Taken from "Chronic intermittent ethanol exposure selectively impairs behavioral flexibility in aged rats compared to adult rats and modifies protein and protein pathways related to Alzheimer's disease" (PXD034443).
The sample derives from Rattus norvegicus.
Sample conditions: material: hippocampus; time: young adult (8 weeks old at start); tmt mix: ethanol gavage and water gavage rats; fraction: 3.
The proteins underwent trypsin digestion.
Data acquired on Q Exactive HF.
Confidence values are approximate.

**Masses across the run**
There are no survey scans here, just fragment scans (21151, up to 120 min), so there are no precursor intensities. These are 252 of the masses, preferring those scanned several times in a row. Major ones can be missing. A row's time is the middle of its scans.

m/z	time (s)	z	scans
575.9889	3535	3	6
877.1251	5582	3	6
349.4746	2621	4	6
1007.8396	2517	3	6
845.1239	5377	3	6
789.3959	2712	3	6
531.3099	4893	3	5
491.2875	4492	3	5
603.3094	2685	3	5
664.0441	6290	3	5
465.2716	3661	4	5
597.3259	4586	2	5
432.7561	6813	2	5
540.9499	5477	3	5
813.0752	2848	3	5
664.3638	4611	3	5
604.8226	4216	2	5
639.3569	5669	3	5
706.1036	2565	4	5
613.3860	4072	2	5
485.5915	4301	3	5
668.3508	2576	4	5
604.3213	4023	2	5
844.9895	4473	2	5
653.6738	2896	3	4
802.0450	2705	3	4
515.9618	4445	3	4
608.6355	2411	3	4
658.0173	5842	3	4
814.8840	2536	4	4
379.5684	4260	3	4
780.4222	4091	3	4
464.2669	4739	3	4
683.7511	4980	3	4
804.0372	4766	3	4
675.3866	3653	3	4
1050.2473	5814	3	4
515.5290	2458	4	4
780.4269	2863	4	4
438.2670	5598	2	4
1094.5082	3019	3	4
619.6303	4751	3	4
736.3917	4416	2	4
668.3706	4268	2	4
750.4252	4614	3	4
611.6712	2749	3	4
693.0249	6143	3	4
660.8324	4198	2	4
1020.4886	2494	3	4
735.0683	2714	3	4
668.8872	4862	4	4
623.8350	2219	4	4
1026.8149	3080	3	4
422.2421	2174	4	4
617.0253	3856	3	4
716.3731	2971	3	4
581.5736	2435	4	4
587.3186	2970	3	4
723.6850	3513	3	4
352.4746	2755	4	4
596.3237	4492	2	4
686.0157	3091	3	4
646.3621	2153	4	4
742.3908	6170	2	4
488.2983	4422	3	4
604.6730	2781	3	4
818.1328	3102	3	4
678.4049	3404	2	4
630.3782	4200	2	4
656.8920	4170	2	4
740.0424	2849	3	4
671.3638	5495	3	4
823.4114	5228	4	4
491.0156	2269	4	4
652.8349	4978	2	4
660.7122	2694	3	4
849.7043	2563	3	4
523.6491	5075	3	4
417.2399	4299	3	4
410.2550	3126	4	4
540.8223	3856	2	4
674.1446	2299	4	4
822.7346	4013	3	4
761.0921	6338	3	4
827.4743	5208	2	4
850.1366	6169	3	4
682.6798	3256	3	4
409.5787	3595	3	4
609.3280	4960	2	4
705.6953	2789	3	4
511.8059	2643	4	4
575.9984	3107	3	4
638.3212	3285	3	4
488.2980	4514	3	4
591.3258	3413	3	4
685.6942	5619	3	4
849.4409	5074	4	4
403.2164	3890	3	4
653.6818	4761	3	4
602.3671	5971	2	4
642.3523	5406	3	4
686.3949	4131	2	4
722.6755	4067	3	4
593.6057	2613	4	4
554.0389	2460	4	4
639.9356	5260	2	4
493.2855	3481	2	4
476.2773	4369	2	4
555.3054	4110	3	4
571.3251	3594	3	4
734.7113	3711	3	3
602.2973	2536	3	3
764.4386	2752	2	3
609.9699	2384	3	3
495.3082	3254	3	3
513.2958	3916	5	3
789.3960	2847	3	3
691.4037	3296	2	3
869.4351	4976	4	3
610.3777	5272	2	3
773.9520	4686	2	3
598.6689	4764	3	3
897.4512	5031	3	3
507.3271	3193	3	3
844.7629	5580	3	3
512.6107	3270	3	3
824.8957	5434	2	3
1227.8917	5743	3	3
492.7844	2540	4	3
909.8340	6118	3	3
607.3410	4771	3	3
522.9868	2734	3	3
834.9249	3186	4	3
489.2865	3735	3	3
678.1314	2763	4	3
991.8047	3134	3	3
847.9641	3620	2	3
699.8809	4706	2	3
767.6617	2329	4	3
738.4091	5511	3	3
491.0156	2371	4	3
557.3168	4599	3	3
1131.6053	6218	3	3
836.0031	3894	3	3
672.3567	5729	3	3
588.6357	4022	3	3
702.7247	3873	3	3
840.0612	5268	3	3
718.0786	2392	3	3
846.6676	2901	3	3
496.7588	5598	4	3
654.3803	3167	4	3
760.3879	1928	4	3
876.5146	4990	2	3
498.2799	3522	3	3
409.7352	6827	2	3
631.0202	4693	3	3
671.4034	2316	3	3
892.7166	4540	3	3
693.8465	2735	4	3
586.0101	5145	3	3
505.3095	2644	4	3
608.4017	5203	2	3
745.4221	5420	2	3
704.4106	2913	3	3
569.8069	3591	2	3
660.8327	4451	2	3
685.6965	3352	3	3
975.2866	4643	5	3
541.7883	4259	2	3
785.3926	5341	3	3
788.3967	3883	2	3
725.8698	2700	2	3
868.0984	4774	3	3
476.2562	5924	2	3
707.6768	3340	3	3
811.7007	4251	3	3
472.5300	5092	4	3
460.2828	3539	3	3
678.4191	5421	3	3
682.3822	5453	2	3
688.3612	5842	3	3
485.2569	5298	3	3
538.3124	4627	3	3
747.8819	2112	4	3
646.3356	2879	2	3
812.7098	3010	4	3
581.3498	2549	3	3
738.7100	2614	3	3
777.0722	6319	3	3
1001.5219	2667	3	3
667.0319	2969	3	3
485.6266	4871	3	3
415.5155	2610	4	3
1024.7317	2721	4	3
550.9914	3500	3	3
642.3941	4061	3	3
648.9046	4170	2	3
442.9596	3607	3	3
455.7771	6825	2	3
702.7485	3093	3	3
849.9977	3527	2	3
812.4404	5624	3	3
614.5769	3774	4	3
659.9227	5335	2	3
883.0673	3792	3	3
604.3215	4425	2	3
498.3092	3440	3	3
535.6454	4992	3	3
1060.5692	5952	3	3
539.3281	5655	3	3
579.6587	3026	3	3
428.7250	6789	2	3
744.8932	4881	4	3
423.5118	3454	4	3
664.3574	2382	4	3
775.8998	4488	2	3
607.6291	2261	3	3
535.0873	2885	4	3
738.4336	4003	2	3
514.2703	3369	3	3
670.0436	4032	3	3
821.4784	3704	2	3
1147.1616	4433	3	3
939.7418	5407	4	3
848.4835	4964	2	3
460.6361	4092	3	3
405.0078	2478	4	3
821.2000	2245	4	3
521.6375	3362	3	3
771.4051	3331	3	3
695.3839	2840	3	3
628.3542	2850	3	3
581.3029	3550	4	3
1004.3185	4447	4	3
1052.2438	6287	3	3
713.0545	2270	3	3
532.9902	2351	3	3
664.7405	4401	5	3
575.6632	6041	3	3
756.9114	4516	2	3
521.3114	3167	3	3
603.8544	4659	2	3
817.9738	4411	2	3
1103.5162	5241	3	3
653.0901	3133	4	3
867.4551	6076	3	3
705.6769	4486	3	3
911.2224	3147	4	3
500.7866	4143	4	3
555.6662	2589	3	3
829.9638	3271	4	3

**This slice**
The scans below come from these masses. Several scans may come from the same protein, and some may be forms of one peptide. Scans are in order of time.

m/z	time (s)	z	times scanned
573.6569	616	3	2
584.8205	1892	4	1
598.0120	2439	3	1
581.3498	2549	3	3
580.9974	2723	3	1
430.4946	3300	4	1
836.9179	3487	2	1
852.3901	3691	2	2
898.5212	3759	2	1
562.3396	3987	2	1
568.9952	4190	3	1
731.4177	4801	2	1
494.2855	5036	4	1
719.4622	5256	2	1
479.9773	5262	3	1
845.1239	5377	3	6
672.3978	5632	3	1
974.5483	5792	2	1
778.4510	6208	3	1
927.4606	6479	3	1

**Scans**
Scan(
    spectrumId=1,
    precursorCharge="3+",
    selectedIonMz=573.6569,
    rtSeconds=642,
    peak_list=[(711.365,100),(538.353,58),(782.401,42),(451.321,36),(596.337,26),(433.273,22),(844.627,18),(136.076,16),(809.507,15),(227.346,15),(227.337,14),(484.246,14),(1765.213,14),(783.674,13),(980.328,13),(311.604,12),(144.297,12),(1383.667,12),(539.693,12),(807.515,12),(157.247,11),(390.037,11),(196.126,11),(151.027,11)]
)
Possible sequences:
* (tmtpro)-GAYDAQGTLSK(tmtpro) (confidence 99%)
Protein: Myelin basic protein (Mbp, P02688)
Fragment matches:
mz,ion
451.32,y1 +K(tmtpro)
538.35,y2 +S
809.51,y5 +GTL
433.27,b2 +(tmtpro)-GA
596.34,b3 +Y
711.37,b4 +D
782.40,b5 +A
136.08,imm(Y)

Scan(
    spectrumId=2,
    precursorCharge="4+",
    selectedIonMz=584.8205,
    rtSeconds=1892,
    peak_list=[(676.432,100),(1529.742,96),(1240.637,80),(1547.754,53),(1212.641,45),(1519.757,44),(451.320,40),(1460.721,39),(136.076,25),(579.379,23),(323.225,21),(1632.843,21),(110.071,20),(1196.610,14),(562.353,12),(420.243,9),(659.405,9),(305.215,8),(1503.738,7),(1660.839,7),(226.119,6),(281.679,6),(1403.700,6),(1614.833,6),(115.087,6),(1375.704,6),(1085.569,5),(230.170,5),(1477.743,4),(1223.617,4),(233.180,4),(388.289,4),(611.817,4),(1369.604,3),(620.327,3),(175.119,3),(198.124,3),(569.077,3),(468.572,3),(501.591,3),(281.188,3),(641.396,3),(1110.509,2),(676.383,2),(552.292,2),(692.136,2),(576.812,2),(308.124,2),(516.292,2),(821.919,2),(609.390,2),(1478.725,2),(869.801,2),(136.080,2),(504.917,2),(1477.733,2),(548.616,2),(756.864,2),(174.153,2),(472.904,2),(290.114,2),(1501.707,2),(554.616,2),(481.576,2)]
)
Possible sequences:
* (tmtpro)-DSHTRTTHYGSLPQK(tmtpro) (confidence 99%)
Protein: Myelin basic protein (Mbp, P02688)
Fragment matches:
mz,ion
451.32,y1 +K(tmtpro)
579.38,y2 +Q
676.43,y3 +P
420.24,b1 +(tmtpro)-D
552.29,b7(2+)
1240.64,b8 +H
1403.70,b9 +Y
468.57,b9(3+)
1460.72,b10 +G
1547.75,b11 +S
1660.84,b12 +L
562.35,y2-NH3
281.68,y2-NH3(2+)
659.41,y3-NH3
1085.57,b7-H2O
1223.62,b8-NH3
611.82,b8-H2O(2+)
1529.74,b11-H2O
821.92,b12-H2O(2+)
1212.64,a8
1375.70,a9
1519.76,a11
1632.84,a12
198.12,int PQ-CO
226.12,int PQ
290.11,int YGS-H2O
308.12,int YGS
110.07,imm(H)
136.08,imm(Y)
305.22,intact tag

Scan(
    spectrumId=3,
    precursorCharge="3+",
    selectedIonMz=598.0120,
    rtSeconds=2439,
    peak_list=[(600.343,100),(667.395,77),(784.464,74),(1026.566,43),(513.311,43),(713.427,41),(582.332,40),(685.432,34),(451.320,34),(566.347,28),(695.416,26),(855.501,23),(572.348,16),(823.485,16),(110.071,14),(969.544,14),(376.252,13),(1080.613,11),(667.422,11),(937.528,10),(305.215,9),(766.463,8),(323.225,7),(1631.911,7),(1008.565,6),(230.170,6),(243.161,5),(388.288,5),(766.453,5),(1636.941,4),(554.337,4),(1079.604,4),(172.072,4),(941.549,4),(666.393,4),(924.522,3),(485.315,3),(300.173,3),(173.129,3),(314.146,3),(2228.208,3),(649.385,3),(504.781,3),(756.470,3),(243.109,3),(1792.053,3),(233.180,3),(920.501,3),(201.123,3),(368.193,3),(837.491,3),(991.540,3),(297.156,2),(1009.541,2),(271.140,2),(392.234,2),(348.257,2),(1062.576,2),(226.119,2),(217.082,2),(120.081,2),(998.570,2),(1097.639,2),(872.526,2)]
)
Possible sequences:
* (tmtpro)-AHSIAANGVTDK(tmtpro) (confidence 99%)
Protein: Very long chain fatty acid elongase 2 (Elovl2, D4A612)
Fragment matches:
mz,ion
451.32,y1 +K(tmtpro)
566.35,y2 +D
667.40,y3 +T
766.46,y4 +V
823.49,y5 +G
937.53,y6 +N
1008.57,y7 +A
504.78,y7(2+)
1079.60,y8 +A
376.25,b1 +(tmtpro)-A
513.31,b2 +H
600.34,b3 +S
713.43,b4 +I
784.46,b5 +A
855.50,b6 +A
969.54,b7 +N
1026.57,b8 +G
649.39,y3-H2O
920.50,y6-NH3
991.54,y7-NH3
1062.58,y8-NH3
582.33,b3-H2O
695.42,b4-H2O
766.45,b5-H2O
837.49,b6-H2O
1009.54,b8-NH3
348.26,a1
485.32,a2
572.35,a3
685.43,a4
756.47,a5
941.55,a7
998.57,a8
172.07,int NG
173.13,int SI-CO
201.12,int SI
217.08,int TD
243.11,int ANG
271.14,int NGV
314.15,int AANG
110.07,imm(H)
305.22,intact tag

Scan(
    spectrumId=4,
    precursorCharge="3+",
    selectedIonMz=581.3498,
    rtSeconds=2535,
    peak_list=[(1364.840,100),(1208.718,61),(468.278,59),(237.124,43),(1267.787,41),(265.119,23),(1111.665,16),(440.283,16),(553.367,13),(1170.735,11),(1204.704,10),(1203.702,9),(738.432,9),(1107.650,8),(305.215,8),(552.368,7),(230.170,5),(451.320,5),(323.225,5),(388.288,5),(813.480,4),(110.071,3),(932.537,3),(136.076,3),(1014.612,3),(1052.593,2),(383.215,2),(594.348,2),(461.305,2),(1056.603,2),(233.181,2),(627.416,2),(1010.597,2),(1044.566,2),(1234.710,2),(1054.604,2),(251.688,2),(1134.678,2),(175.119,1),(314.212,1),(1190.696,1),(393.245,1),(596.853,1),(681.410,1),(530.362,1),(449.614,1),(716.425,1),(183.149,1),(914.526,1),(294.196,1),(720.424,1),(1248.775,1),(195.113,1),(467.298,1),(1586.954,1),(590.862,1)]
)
Possible sequences:
* TYIPPK(tmtpro)GETK(tmtpro) (confidence 99%)
Protein: High mobility group protein B1 (Hmgb1, P63159)
Fragment matches:
mz,ion
451.32,y1 +K(tmtpro)
552.37,y2 +T
681.41,y3 +E
738.43,y4 +G
1170.74,y5 +K(tmtpro)
1267.79,y6 +P
1364.84,y7 +P
265.12,b2 +TY
720.42,y4-H2O
237.12,a2
195.11,int PP
530.36,int PK(tmtpro)
627.42,int PPK(tmtpro)
716.43,int PK(tmtpro)GE
813.48,int PPK(tmtpro)GE
914.53,int PPK(tmtpro)GET
136.08,imm(Y)
305.22,intact tag

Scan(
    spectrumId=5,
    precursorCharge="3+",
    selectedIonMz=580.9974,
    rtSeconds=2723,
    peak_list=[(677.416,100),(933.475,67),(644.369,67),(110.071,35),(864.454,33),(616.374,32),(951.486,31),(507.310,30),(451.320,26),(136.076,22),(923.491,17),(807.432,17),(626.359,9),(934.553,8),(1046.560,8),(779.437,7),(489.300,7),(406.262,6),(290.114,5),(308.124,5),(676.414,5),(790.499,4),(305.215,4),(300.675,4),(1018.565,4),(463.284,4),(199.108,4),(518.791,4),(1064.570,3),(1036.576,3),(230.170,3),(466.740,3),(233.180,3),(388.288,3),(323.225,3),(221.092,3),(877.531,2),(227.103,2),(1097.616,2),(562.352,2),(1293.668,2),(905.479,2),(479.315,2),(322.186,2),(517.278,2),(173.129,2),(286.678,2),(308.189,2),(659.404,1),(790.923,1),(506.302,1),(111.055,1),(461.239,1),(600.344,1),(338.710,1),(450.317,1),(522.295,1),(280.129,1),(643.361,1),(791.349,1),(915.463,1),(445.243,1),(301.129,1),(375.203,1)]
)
Possible sequences:
* (tmtpro)-TTHYGSLPQ(deam)K(tmtpro) (confidence 98%)
Protein: Myelin basic protein (Mbp, P02688)
Fragment matches:
mz,ion
451.32,y1 +K(tmtpro)
677.42,y3 +PQ(deam)
790.50,y4 +L
877.53,y5 +S
934.55,y6 +G
1097.62,y7 +Y
406.26,b1 +(tmtpro)-T
507.31,b2 +T
644.37,b3 +H
807.43,b4 +Y
864.45,b5 +G
951.49,b6 +S
1064.57,b7 +L
562.35,y2-H2O
659.40,y3-H2O
489.30,b2-H2O
626.36,b3-H2O
933.48,b6-H2O
1046.56,b7-H2O
479.32,a2
616.37,a3
779.44,a4
923.49,a6
1036.58,a7
199.11,int PQ(deam)-CO
221.09,int YG
227.10,int PQ(deam)
290.11,int YGS-H2O
301.13,int HY
308.12,int YGS
110.07,imm(H)
136.08,imm(Y)
305.22,intact tag

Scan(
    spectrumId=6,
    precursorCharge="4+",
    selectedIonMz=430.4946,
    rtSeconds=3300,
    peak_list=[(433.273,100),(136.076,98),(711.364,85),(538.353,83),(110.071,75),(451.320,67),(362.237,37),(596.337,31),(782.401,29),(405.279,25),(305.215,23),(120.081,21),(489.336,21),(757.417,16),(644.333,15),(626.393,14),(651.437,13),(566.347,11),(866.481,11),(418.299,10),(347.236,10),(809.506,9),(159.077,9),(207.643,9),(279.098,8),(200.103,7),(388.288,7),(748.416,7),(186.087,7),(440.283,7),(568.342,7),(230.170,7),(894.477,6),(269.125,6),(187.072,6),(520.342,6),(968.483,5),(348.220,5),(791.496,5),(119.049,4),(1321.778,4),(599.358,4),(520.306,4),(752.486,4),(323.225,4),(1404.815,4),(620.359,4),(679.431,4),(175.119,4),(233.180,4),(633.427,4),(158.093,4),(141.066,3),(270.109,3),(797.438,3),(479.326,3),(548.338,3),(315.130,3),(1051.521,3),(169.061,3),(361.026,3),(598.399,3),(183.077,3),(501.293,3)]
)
Same neutral mass as scan 1, at another charge, but 44 min later. The peaks in common include that scan's b2, b3, b4, b5, y1, y2 and y5.
Possible sequences:
* (tmtpro)-GAYDAQGTLSK(tmtpro) (confidence 99%)
Protein: Myelin basic protein (Mbp, P02688)
Fragment matches:
mz,ion
451.32,y1 +K(tmtpro)
538.35,y2 +S
651.44,y3 +L
752.49,y4 +T
809.51,y5 +G
362.24,b1 +(tmtpro)-G
433.27,b2 +A
596.34,b3 +Y
711.36,b4 +D
782.40,b5 +A
520.34,y2-H2O
633.43,y3-H2O
791.50,y5-H2O
405.28,a2
568.34,a3
141.07,int GT-H2O
158.09,int QG-CO
159.08,int GT
186.09,int QG
187.07,int DA
200.10,int AQ
279.10,int YD
315.13,int DAQ
136.08,imm(Y)
305.22,intact tag

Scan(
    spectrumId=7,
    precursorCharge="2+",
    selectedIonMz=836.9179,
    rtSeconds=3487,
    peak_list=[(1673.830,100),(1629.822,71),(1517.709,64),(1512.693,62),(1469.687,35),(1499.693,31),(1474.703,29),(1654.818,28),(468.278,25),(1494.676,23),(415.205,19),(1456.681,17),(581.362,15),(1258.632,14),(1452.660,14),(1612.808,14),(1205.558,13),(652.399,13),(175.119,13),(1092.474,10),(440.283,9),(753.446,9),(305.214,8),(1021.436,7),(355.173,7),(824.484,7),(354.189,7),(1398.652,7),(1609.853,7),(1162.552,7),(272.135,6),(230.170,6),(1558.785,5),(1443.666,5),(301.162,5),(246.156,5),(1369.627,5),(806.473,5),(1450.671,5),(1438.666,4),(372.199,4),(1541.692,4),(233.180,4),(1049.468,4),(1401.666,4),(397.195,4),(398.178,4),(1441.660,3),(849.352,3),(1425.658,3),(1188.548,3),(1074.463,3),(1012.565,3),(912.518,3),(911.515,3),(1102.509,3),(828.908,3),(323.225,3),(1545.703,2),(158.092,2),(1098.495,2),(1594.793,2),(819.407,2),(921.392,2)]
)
Possible sequences:
* (tmtpro)-YLATASTM(ox)DH(ox)AR (confidence 75%)
Protein: Myelin basic protein (Mbp, P02688), if the peptide is right
Fragment matches:
mz,ion
175.12,y1 +R
246.16,y2 +A
849.35,y7
1021.44,y9 +TA
1092.47,y10 +A
1205.56,y11 +L
468.28,b1 +(tmtpro)-Y
581.36,b2 +L
652.40,b3 +A
753.45,b4 +T
824.48,b5 +A
911.52,b6 +S
1012.57,b7 +T
158.09,y1-NH3
1074.46,y10-H2O
806.47,b5-H2O
440.28,a1
305.21,intact tag
912.52,b6 13C

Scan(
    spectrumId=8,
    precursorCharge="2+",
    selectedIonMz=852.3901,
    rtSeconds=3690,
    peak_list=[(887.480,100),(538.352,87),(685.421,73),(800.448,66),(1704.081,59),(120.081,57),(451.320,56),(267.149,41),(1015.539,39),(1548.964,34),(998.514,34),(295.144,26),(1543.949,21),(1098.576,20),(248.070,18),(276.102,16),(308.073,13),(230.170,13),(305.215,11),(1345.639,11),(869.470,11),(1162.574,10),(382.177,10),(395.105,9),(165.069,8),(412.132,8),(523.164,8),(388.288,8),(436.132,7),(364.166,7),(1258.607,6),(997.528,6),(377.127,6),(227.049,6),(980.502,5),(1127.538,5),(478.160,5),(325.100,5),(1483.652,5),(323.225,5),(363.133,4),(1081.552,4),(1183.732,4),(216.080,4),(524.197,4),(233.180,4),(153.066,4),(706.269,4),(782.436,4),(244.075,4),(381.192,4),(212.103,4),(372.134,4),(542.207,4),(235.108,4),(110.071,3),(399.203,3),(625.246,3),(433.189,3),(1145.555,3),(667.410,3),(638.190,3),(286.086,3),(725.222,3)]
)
Possible sequences:
* FFSC(cam)M(ox)QSDFSK(tmtpro) (confidence 99%)
Protein: NAD-dependent protein deacetylase sirtuin-2 (Sirt2, Q5RJQ4)
Fragment matches:
mz,ion
451.32,y1 +K(tmtpro)
538.35,y2 +S
685.42,y3 +F
800.45,y4 +D
887.48,y5 +S
1015.54,y6 +Q
1162.57,y7 +M(ox)
295.14,b2 +FF
382.18,b3 +S
542.21,b4 +C(cam)
667.41,y3-H2O
782.44,y4-H2O
869.47,y5-H2O
997.53,y6-H2O
998.51,y6-NH3
1098.58,y7-CH4SO
1145.56,y7-NH3
1258.61,y8-CH4SO
1345.64,y9-CH4SO
364.17,b3-H2O
524.20,b4-H2O
625.25,b5-CH4SO
267.15,a2
235.11,int FS
248.07,int SC(cam)
276.10,int M(ox)Q
308.07,int C(cam)M(ox)
363.13,int M(ox)QS
395.11,int SC(cam)M(ox)
436.13,int C(cam)M(ox)Q
478.16,int M(ox)QSD
523.16,int SC(cam)M(ox)Q
120.08,imm(F)
305.22,intact tag

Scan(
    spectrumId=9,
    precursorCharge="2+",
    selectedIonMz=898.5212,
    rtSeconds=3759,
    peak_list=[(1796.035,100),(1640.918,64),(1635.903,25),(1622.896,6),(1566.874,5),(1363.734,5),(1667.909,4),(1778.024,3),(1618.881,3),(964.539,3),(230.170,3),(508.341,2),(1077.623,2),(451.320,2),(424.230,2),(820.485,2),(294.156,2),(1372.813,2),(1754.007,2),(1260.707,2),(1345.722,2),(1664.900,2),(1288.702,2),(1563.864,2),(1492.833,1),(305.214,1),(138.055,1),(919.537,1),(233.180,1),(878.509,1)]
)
Possible sequences:
* NIVTPRTPPPSQGK(tmtpro) (confidence 60%)
Protein: Myelin basic protein (Mbp, P02688), if the peptide is right
Fragment matches:
mz,ion
451.32,y1 +K(tmtpro)
508.34,y2 +G
820.49,y5 +PSQ
1288.70,b12
1345.72,b13 +G
1260.71,a12
1796.04,prec
305.21,intact tag

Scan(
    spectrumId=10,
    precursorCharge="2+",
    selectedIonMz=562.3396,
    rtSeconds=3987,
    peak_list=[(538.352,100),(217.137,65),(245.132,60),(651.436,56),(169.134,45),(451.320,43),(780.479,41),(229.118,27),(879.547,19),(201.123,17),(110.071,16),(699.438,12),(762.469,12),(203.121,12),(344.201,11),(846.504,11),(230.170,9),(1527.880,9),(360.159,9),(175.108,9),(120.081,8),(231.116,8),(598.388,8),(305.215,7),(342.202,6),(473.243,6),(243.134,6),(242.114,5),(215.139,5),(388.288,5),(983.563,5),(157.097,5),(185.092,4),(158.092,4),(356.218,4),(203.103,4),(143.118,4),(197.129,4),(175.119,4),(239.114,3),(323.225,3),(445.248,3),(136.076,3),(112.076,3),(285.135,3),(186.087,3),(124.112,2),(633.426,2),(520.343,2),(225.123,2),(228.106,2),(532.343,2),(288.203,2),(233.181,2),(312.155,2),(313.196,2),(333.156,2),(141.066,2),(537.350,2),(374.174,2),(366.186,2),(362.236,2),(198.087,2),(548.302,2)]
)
Possible sequences:
* LMVELSK(tmtpro) (confidence 98%)
Protein: T-complex protein 1 subunit epsilon (Cct5, Q68FQ0)
Fragment matches:
mz,ion
451.32,y1 +K(tmtpro)
538.35,y2 +S
651.44,y3 +L
780.48,y4 +E
879.55,y5 +V
245.13,b2 +LM
344.20,b3 +V
473.24,b4 +E
520.34,y2-H2O
633.43,y3-H2O
762.47,y4-H2O
217.14,a2
445.25,a4
201.12,int LS
203.12,int MV-CO
215.14,int EL-CO
225.12,int EL-H2O
229.12,int VE
231.12,int MV
243.13,int EL
342.20,int VEL
360.16,int MVE
305.22,intact tag

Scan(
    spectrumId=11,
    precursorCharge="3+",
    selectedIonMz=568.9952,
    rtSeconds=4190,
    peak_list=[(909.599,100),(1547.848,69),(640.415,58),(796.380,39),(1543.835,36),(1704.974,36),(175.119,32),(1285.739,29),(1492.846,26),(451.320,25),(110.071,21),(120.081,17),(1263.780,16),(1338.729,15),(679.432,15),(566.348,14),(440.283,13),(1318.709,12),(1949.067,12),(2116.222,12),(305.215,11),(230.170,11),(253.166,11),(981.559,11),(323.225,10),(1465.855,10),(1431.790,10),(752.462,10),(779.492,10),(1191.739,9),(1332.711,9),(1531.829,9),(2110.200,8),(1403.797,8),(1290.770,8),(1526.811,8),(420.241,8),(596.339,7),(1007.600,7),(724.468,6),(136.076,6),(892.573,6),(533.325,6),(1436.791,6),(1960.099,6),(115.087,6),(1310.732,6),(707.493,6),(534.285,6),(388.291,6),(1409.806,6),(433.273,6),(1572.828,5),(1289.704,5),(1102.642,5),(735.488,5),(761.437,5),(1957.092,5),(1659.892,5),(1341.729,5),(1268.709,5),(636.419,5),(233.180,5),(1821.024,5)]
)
Possible sequences:
* (tmtpro)-N(deam)NFDLRPGVIVR (confidence 99%)
Protein: S-adenosylmethionine synthase isoform type-2 (Mat2a, P18298)
Fragment matches:
mz,ion
175.12,y1 +R
640.42,y6
909.60,y8 +LR
1285.74,y11 +NFD
420.24,b1 +(tmtpro)-N(deam)
534.29,b2 +N
796.38,b4 +FD
1318.71,b9
1431.79,b10 +I
779.49,y7-NH3
892.57,y8-NH3
1007.60,y9-NH3
1268.71,y11-NH3
1403.80,a10
1704.97,prec
120.08,imm(F)
305.22,intact tag

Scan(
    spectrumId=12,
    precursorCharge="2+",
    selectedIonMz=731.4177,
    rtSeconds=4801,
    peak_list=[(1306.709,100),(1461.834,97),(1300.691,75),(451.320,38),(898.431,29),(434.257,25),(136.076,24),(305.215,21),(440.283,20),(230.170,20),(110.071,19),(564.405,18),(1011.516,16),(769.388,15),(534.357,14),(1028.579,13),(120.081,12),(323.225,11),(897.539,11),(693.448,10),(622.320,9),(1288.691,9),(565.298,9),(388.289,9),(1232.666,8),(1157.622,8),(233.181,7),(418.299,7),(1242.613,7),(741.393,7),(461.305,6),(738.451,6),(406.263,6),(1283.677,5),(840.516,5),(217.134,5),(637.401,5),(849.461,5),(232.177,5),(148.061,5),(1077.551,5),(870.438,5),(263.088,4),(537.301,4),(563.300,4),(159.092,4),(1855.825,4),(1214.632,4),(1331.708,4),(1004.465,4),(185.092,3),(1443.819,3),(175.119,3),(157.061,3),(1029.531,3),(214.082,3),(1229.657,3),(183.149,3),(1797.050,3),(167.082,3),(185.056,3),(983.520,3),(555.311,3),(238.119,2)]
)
Possible sequences:
* (tmtpro)-EMGFELK(tmtpro) (confidence 99%)
Protein: Ubiquitin-associated protein 1 (Ubap1, Q5XIS7)
Fragment matches:
mz,ion
451.32,y1 +K(tmtpro)
564.41,y2 +L
693.45,y3 +E
840.52,y4 +F
897.54,y5 +G
1028.58,y6 +M
434.26,b1 +(tmtpro)-E
565.30,b2 +M
622.32,b3 +G
769.39,b4 +F
898.43,b5 +E
1011.52,b6 +L
406.26,a1
537.30,a2
741.39,a4
870.44,a5
983.52,a6
1461.83,prec
120.08,imm(F)
305.22,intact tag

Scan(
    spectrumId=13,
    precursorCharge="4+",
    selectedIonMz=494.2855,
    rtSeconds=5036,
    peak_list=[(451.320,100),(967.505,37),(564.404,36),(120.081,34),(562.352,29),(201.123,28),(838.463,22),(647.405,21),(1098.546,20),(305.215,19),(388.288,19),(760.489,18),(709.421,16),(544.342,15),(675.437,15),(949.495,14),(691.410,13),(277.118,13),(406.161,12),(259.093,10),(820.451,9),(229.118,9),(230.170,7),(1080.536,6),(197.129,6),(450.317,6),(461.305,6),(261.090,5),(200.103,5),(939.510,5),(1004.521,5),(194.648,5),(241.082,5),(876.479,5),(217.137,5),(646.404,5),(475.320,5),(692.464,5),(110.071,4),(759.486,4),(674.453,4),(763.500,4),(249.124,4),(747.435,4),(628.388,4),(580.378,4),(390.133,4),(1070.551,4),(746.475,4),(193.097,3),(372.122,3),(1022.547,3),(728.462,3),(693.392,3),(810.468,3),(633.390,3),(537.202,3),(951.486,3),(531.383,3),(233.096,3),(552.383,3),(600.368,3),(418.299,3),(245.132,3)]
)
Possible sequences:
* EK(tmtpro)FEEMIAQIK(tmtpro) (confidence 99%)
Protein: T-complex protein 1 subunit epsilon (Cct5, Q68FQ0)
Fragment matches:
mz,ion
451.32,y1 +K(tmtpro)
564.40,y2 +I
692.46,y3 +Q
763.50,y4 +A
562.35,b2 +EK(tmtpro)
709.42,b3 +F
838.46,b4 +E
967.51,b5 +E
1098.55,b6 +M
674.45,y3-H2O
675.44,y3-NH3
746.48,y4-NH3
544.34,b2-H2O
691.41,b3-H2O
820.45,b4-H2O
949.50,b5-H2O
1080.54,b6-H2O
810.47,a4
939.51,a5
1070.55,a6
200.10,int AQ
217.14,int MI-CO
233.10,int EM-CO
241.08,int EE-H2O
245.13,int MI
249.12,int FE-CO
259.09,int EE
261.09,int EM
277.12,int FE
372.12,int EEM-H2O
390.13,int EEM
406.16,int FEE
537.20,int FEEM
552.38,int K(tmtpro)F-CO
580.38,int K(tmtpro)F
120.08,imm(F)
305.22,intact tag

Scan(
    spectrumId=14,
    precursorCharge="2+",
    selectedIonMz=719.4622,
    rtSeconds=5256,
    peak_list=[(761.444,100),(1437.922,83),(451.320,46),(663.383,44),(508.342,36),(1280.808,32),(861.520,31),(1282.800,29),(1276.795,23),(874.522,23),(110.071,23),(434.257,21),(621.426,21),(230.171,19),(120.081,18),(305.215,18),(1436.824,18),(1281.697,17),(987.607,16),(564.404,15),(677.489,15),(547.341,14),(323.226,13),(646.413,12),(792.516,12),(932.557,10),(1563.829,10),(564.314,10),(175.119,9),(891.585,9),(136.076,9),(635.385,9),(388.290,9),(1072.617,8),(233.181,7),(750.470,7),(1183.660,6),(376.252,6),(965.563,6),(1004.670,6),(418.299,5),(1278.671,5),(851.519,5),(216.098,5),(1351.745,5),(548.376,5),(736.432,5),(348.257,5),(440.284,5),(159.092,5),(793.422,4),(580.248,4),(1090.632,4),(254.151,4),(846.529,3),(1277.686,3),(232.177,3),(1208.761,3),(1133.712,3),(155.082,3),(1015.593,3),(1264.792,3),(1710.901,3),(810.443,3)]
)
Possible sequences:
* (tmtpro)-EIVDIIK(tmtpro) (confidence 99%)
Protein: General receptor for phosphoinositides 1-associated scaffold protein (Tamalin, Q8R4T5)
Fragment matches:
mz,ion
451.32,y1 +K(tmtpro)
564.40,y2 +I
677.49,y3 +I
792.52,y4 +D
891.59,y5 +V
1004.67,y6 +I
434.26,b1 +(tmtpro)-E
547.34,b2 +I
646.41,b3 +V
761.44,b4 +D
874.52,b5 +I
987.61,b6 +I
846.53,a5
1437.92,prec
305.22,intact tag

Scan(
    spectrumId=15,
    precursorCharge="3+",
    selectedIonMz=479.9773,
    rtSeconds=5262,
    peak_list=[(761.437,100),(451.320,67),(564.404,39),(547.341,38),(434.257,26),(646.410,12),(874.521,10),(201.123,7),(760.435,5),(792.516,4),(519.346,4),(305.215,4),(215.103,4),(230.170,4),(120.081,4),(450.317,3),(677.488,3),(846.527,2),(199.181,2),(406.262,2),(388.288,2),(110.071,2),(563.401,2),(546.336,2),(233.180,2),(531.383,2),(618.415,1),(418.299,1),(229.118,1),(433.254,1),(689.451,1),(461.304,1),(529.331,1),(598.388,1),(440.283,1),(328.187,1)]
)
Same neutral mass as scan 14, at another charge and at about the same time. Recurring here: scan 14's b2, b3, b4, b5, y1, y2, y3 and y4.
Possible sequences:
* (tmtpro)-EIVDIIK(tmtpro) (confidence 99%)
Protein: General receptor for phosphoinositides 1-associated scaffold protein (Tamalin, Q8R4T5)
Fragment matches:
mz,ion
451.32,y1 +K(tmtpro)
564.40,y2 +I
677.49,y3 +I
792.52,y4 +D
434.26,b1 +(tmtpro)-E
547.34,b2 +I
646.41,b3 +V
761.44,b4 +D
874.52,b5 +I
529.33,b2-H2O
406.26,a1
519.35,a2
618.42,a3
846.53,a5
201.12,int DI-CO
215.10,int VD
229.12,int DI
328.19,int IVD
305.22,intact tag

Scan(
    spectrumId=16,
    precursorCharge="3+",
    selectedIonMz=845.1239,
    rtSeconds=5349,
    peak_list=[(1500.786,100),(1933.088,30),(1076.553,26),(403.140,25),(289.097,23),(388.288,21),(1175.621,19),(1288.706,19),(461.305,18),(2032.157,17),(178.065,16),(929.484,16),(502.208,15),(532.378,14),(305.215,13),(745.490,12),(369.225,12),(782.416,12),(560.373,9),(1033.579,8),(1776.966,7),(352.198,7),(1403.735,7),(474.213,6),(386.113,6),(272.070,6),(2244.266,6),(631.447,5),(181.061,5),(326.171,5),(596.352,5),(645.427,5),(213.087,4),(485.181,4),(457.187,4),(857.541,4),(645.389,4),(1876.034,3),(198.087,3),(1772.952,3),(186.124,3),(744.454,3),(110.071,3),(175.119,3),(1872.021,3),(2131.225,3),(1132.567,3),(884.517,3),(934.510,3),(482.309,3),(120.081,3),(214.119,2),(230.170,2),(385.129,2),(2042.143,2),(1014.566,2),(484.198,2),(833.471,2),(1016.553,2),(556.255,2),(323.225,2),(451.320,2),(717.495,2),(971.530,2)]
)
Possible sequences:
* C(cam)QNVVK(tmtpro)PDIVFFGENLPPR (confidence 99%)
Protein: NAD-dependent protein deacetylase sirtuin-2 (Sirt2, Q5RJQ4)
Fragment matches:
mz,ion
175.12,y1 +R
369.23,y3 +PP
482.31,y4 +L
596.35,y5 +N
782.42,y7 +GE
929.48,y8 +F
1076.55,y9 +F
1175.62,y10 +V
1288.71,y11 +I
1403.74,y12 +D
1500.79,y13 +P
1933.09,y14 +K(tmtpro)
2032.16,y15 +V
2131.23,y16 +V
289.10,b2 +C(cam)Q
403.14,b3 +N
502.21,b4 +V
1033.58,b6 +VK(tmtpro)
352.20,y3-NH3
272.07,b2-NH3
385.13,b3-H2O
386.11,b3-NH3
484.20,b4-H2O
485.18,b4-NH3
1016.55,b6-NH3
474.21,a4
186.12,int NV-CO
213.09,int PD
214.12,int NV
326.17,int PDI
532.38,int VK(tmtpro)
631.45,int VVK(tmtpro)
645.39,int K(tmtpro)PD
744.45,int VK(tmtpro)PD
745.49,int NVVK(tmtpro)
120.08,imm(F)
305.22,intact tag

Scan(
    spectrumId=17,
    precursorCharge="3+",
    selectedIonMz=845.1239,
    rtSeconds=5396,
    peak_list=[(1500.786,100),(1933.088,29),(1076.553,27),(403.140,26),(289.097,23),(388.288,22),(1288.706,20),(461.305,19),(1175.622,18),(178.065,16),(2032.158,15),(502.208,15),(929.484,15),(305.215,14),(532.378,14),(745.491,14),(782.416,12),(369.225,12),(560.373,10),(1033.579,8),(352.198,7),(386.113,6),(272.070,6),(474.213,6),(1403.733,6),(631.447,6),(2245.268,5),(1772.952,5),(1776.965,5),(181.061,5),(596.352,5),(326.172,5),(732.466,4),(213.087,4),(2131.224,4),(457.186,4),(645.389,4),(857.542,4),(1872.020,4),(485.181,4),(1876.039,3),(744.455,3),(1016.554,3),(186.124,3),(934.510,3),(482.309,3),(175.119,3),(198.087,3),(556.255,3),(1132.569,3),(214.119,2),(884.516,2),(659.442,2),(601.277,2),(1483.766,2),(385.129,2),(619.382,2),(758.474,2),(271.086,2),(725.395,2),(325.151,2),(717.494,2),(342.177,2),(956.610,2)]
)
Same precursor as scan 16. Shared peaks include that scan's y9, y10, y11, y12, y13, y14, y15 and y16.
Possible sequences:
* C(cam)QNVVK(tmtpro)PDIVFFGENLPPR (confidence 99%)
Protein: NAD-dependent protein deacetylase sirtuin-2 (Sirt2, Q5RJQ4)
Fragment matches:
mz,ion
175.12,y1 +R
369.23,y3 +PP
482.31,y4 +L
596.35,y5 +N
725.40,y6 +E
782.42,y7 +G
929.48,y8 +F
1076.55,y9 +F
1175.62,y10 +V
1288.71,y11 +I
1403.73,y12 +D
1500.79,y13 +P
1933.09,y14 +K(tmtpro)
2032.16,y15 +V
2131.22,y16 +V
2245.27,y17 +N
289.10,b2 +C(cam)Q
403.14,b3 +N
502.21,b4 +V
601.28,b5 +V
1033.58,b6 +K(tmtpro)
352.20,y3-NH3
1483.77,y13-NH3
271.09,b2-H2O
272.07,b2-NH3
385.13,b3-H2O
386.11,b3-NH3
485.18,b4-NH3
1016.55,b6-NH3
474.21,a4
186.12,int NV-CO
213.09,int PD
214.12,int NV
326.17,int PDI
342.18,int QNV
532.38,int VK(tmtpro)
631.45,int VVK(tmtpro)
645.39,int K(tmtpro)PD
744.46,int VK(tmtpro)PD
745.49,int NVVK(tmtpro)
758.47,int K(tmtpro)PDI
305.22,intact tag

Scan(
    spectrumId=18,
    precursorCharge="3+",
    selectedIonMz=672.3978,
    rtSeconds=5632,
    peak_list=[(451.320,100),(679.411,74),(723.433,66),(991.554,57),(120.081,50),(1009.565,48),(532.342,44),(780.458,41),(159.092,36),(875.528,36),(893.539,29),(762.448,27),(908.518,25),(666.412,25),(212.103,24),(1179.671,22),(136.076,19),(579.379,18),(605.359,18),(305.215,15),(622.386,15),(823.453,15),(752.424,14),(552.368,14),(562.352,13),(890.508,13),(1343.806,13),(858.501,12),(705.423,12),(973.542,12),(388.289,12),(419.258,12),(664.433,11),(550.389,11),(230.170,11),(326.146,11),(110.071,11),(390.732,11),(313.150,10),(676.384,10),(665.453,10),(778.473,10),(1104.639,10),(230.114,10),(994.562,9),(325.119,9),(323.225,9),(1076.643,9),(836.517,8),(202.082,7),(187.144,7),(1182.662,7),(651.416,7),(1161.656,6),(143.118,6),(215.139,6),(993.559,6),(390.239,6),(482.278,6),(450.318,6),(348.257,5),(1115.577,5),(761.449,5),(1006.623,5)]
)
Possible sequences:
* (tmtpro)-NLFTQTLGLGSQK(tmtpro) (confidence 99%)
Protein: NAD-dependent protein deacetylase sirtuin-2 (Sirt2, Q5RJQ4)
Fragment matches:
mz,ion
451.32,y1 +K(tmtpro)
579.38,y2 +Q
666.41,y3 +S
723.43,y4 +G
836.52,y5 +L
893.54,y6 +G
1006.62,y7 +L
419.26,b1 +(tmtpro)-N
532.34,b2 +L
679.41,b3 +F
780.46,b4 +T
908.52,b5 +Q
1009.57,b6 +T
1179.67,b8 +LG
562.35,y2-NH3
705.42,y4-H2O
875.53,y6-H2O
762.45,b4-H2O
890.51,b5-H2O
991.55,b6-H2O
1104.64,b7-H2O
1161.66,b8-H2O
651.42,a3
187.14,int TL-CO
212.10,int TQ-H2O
215.14,int TL
230.11,int TQ
120.08,imm(F)
305.22,intact tag

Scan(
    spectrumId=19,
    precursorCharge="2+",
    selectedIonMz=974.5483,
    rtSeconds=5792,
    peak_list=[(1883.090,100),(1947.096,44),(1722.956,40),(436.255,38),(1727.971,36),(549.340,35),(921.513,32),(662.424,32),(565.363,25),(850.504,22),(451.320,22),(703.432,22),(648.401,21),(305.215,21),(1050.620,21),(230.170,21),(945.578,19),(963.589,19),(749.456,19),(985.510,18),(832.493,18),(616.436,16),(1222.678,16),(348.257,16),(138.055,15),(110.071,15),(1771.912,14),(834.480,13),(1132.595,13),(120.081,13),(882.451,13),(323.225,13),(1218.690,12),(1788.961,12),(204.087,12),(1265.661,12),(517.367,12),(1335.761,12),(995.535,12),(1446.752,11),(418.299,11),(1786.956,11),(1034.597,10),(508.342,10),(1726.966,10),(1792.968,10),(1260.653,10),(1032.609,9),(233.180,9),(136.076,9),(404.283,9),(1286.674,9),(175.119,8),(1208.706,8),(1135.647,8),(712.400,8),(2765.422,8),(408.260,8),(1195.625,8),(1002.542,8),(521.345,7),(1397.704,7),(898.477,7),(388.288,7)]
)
Possible sequences:
* (tmtpro)-MILSTISWM(ox)GGK(tmtpro) (confidence 99%)
Protein: Cell cycle control protein 50A (Tmem30a, Q6AY41)
Fragment matches:
mz,ion
451.32,y1 +K(tmtpro)
508.34,y2 +G
565.36,y3 +G
712.40,y4 +M(ox)
898.48,y5 +W
985.51,y6 +S
1286.67,y9 +STI
436.26,b1 +(tmtpro)-M
549.34,b2 +I
662.42,b3 +L
749.46,b4 +S
850.50,b5 +T
963.59,b6 +I
1050.62,b7 +S
648.40,y4-CH4SO
834.48,y5-CH4SO
921.51,y6-CH4SO
1034.60,y7-CH4SO
1135.65,y8-CH4SO
1222.68,y9-CH4SO
1335.76,y10-CH4SO
832.49,b5-H2O
945.58,b6-H2O
1032.61,b7-H2O
1218.69,b8-H2O
408.26,a1
521.35,a2
305.22,intact tag

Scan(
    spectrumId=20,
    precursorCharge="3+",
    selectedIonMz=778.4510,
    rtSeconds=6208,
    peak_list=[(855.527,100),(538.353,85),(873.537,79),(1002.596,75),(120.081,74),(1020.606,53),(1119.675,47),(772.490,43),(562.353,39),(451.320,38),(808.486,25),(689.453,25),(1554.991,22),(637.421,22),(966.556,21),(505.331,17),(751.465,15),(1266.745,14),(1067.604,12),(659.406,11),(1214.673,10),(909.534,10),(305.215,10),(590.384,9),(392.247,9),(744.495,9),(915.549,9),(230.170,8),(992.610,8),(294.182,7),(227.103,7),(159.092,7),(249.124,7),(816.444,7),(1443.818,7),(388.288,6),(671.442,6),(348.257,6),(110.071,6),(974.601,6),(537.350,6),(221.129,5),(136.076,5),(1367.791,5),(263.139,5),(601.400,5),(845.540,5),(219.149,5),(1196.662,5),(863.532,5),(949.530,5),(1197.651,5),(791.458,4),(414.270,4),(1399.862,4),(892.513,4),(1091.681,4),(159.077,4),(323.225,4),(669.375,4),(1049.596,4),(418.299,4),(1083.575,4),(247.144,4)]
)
Possible sequences:
* (tmtpro)-SIGPLTFVFTGTGNVSK(tmtpro) (confidence 99%)
Protein: Alpha-aminoadipic semialdehyde synthase, mitochondrial (Aass, A2VCW9)
Fragment matches:
mz,ion
451.32,y1 +K(tmtpro)
538.35,y2 +S
637.42,y3 +V
751.47,y4 +N
808.49,y5 +G
909.53,y6 +T
966.56,y7 +G
1067.60,y8 +T
1214.67,y9 +F
392.25,b1 +(tmtpro)-S
505.33,b2 +I
562.35,b3 +G
659.41,b4 +P
772.49,b5 +L
873.54,b6 +T
1020.61,b7 +F
1119.68,b8 +V
1266.75,b9 +F
1367.79,b10 +T
791.46,y5-NH3
892.51,y6-NH3
949.53,y7-NH3
1049.60,y8-H2O
1196.66,y9-H2O
1197.65,y9-NH3
855.53,b6-H2O
1002.60,b7-H2O
744.50,a5
845.54,a6
992.61,a7
1091.68,a8
159.08,int TG
219.15,int FV-CO
221.13,int TF-CO
247.14,int FV
249.12,int TF
120.08,imm(F)
305.22,intact tag

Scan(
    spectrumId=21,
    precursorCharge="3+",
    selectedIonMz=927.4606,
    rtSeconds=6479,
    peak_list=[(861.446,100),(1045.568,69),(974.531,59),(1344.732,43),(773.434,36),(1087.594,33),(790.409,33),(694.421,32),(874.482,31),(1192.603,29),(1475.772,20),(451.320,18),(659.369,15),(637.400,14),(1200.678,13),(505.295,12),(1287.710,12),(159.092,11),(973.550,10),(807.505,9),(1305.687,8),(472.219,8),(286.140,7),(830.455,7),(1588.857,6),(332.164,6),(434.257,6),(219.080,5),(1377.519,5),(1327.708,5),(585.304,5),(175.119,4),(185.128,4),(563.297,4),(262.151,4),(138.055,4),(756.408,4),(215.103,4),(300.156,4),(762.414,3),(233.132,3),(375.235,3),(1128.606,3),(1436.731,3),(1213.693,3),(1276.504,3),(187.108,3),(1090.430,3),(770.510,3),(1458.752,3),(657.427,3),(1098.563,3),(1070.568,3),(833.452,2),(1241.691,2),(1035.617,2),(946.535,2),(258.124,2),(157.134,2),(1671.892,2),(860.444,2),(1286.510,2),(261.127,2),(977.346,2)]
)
Possible sequences:
* DVAWLGDC(cam)DQGC(cam)LALADLLGWK(tmtpro) (confidence 90%)
Protein: NAD-dependent protein deacetylase sirtuin-2 (Sirt2, Q5RJQ4)
Fragment matches:
mz,ion
451.32,y1 +K(tmtpro)
637.40,y2 +W
694.42,y3 +G
807.51,y4 +L
1035.62,y6 +DL
215.10,b2 +DV
286.14,b3 +A
472.22,b4 +W
585.30,b5 +L
1377.52,b12
187.11,a2
300.16,int LAD
159.09,imm(W)

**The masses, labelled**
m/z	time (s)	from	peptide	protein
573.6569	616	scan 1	(tmtpro)-GAYDAQGTLSK(tmtpro)	Mbp
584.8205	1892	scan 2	(tmtpro)-DSHTRTTHYGSLPQK(tmtpro)	Mbp
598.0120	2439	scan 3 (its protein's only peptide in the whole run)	(tmtpro)-AHSIAANGVTDK(tmtpro)	Elovl2 (rests on one peptide)
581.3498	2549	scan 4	TYIPPK(tmtpro)GETK(tmtpro)	Hmgb1
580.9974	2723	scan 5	(tmtpro)-TTHYGSLPQ(deam)K(tmtpro)	Mbp
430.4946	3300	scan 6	(tmtpro)-GAYDAQGTLSK(tmtpro)	Mbp
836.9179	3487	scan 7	(tmtpro)-YLATASTM(ox)DH(ox)AR (uncertain)	Mbp, if the peptide is right
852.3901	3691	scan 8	FFSC(cam)M(ox)QSDFSK(tmtpro)	Sirt2
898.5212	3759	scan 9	NIVTPRTPPPSQGK(tmtpro) (uncertain)	Mbp, if the peptide is right
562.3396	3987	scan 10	LMVELSK(tmtpro)	Cct5
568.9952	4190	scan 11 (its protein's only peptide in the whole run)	(tmtpro)-N(deam)NFDLRPGVIVR	Mat2a (rests on one peptide)
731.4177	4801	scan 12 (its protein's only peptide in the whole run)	(tmtpro)-EMGFELK(tmtpro)	Ubap1 (rests on one peptide)
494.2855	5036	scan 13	EK(tmtpro)FEEMIAQIK(tmtpro)	Cct5
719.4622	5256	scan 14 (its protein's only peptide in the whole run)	(tmtpro)-EIVDIIK(tmtpro)	Tamalin (rests on one peptide)
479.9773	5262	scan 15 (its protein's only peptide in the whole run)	(tmtpro)-EIVDIIK(tmtpro)	Tamalin (rests on one peptide)
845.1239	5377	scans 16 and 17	C(cam)QNVVK(tmtpro)PDIVFFGENLPPR	Sirt2
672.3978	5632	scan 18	(tmtpro)-NLFTQTLGLGSQK(tmtpro)	Sirt2
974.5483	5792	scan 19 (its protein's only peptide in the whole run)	(tmtpro)-MILSTISWM(ox)GGK(tmtpro)	Tmem30a (rests on one peptide)
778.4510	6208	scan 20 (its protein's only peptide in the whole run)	(tmtpro)-SIGPLTFVFTGTGNVSK(tmtpro)	Aass (rests on one peptide)
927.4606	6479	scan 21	DVAWLGDC(cam)DQGC(cam)LALADLLGWK(tmtpro)	Sirt2

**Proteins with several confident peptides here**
- Scans 1, 2, 5 and 6: 3 peptides of Myelin basic protein (Mbp, P02688). These scans cover residues 86-100 and 167-177 of its 195 residues. Scans 7 and 9 may belong here too.
- Scans 8, 16, 17, 18 and 21: 4 peptides of NAD-dependent protein deacetylase sirtuin-2 (Sirt2, Q5RJQ4). These scans cover residues 6-18, 187-216 and 280-301 of its 350 residues.
- Scans 10 and 13: 2 peptides of T-complex protein 1 subunit epsilon (Cct5, Q68FQ0). These scans cover residues 90-96 and 283-293 of its 541 residues.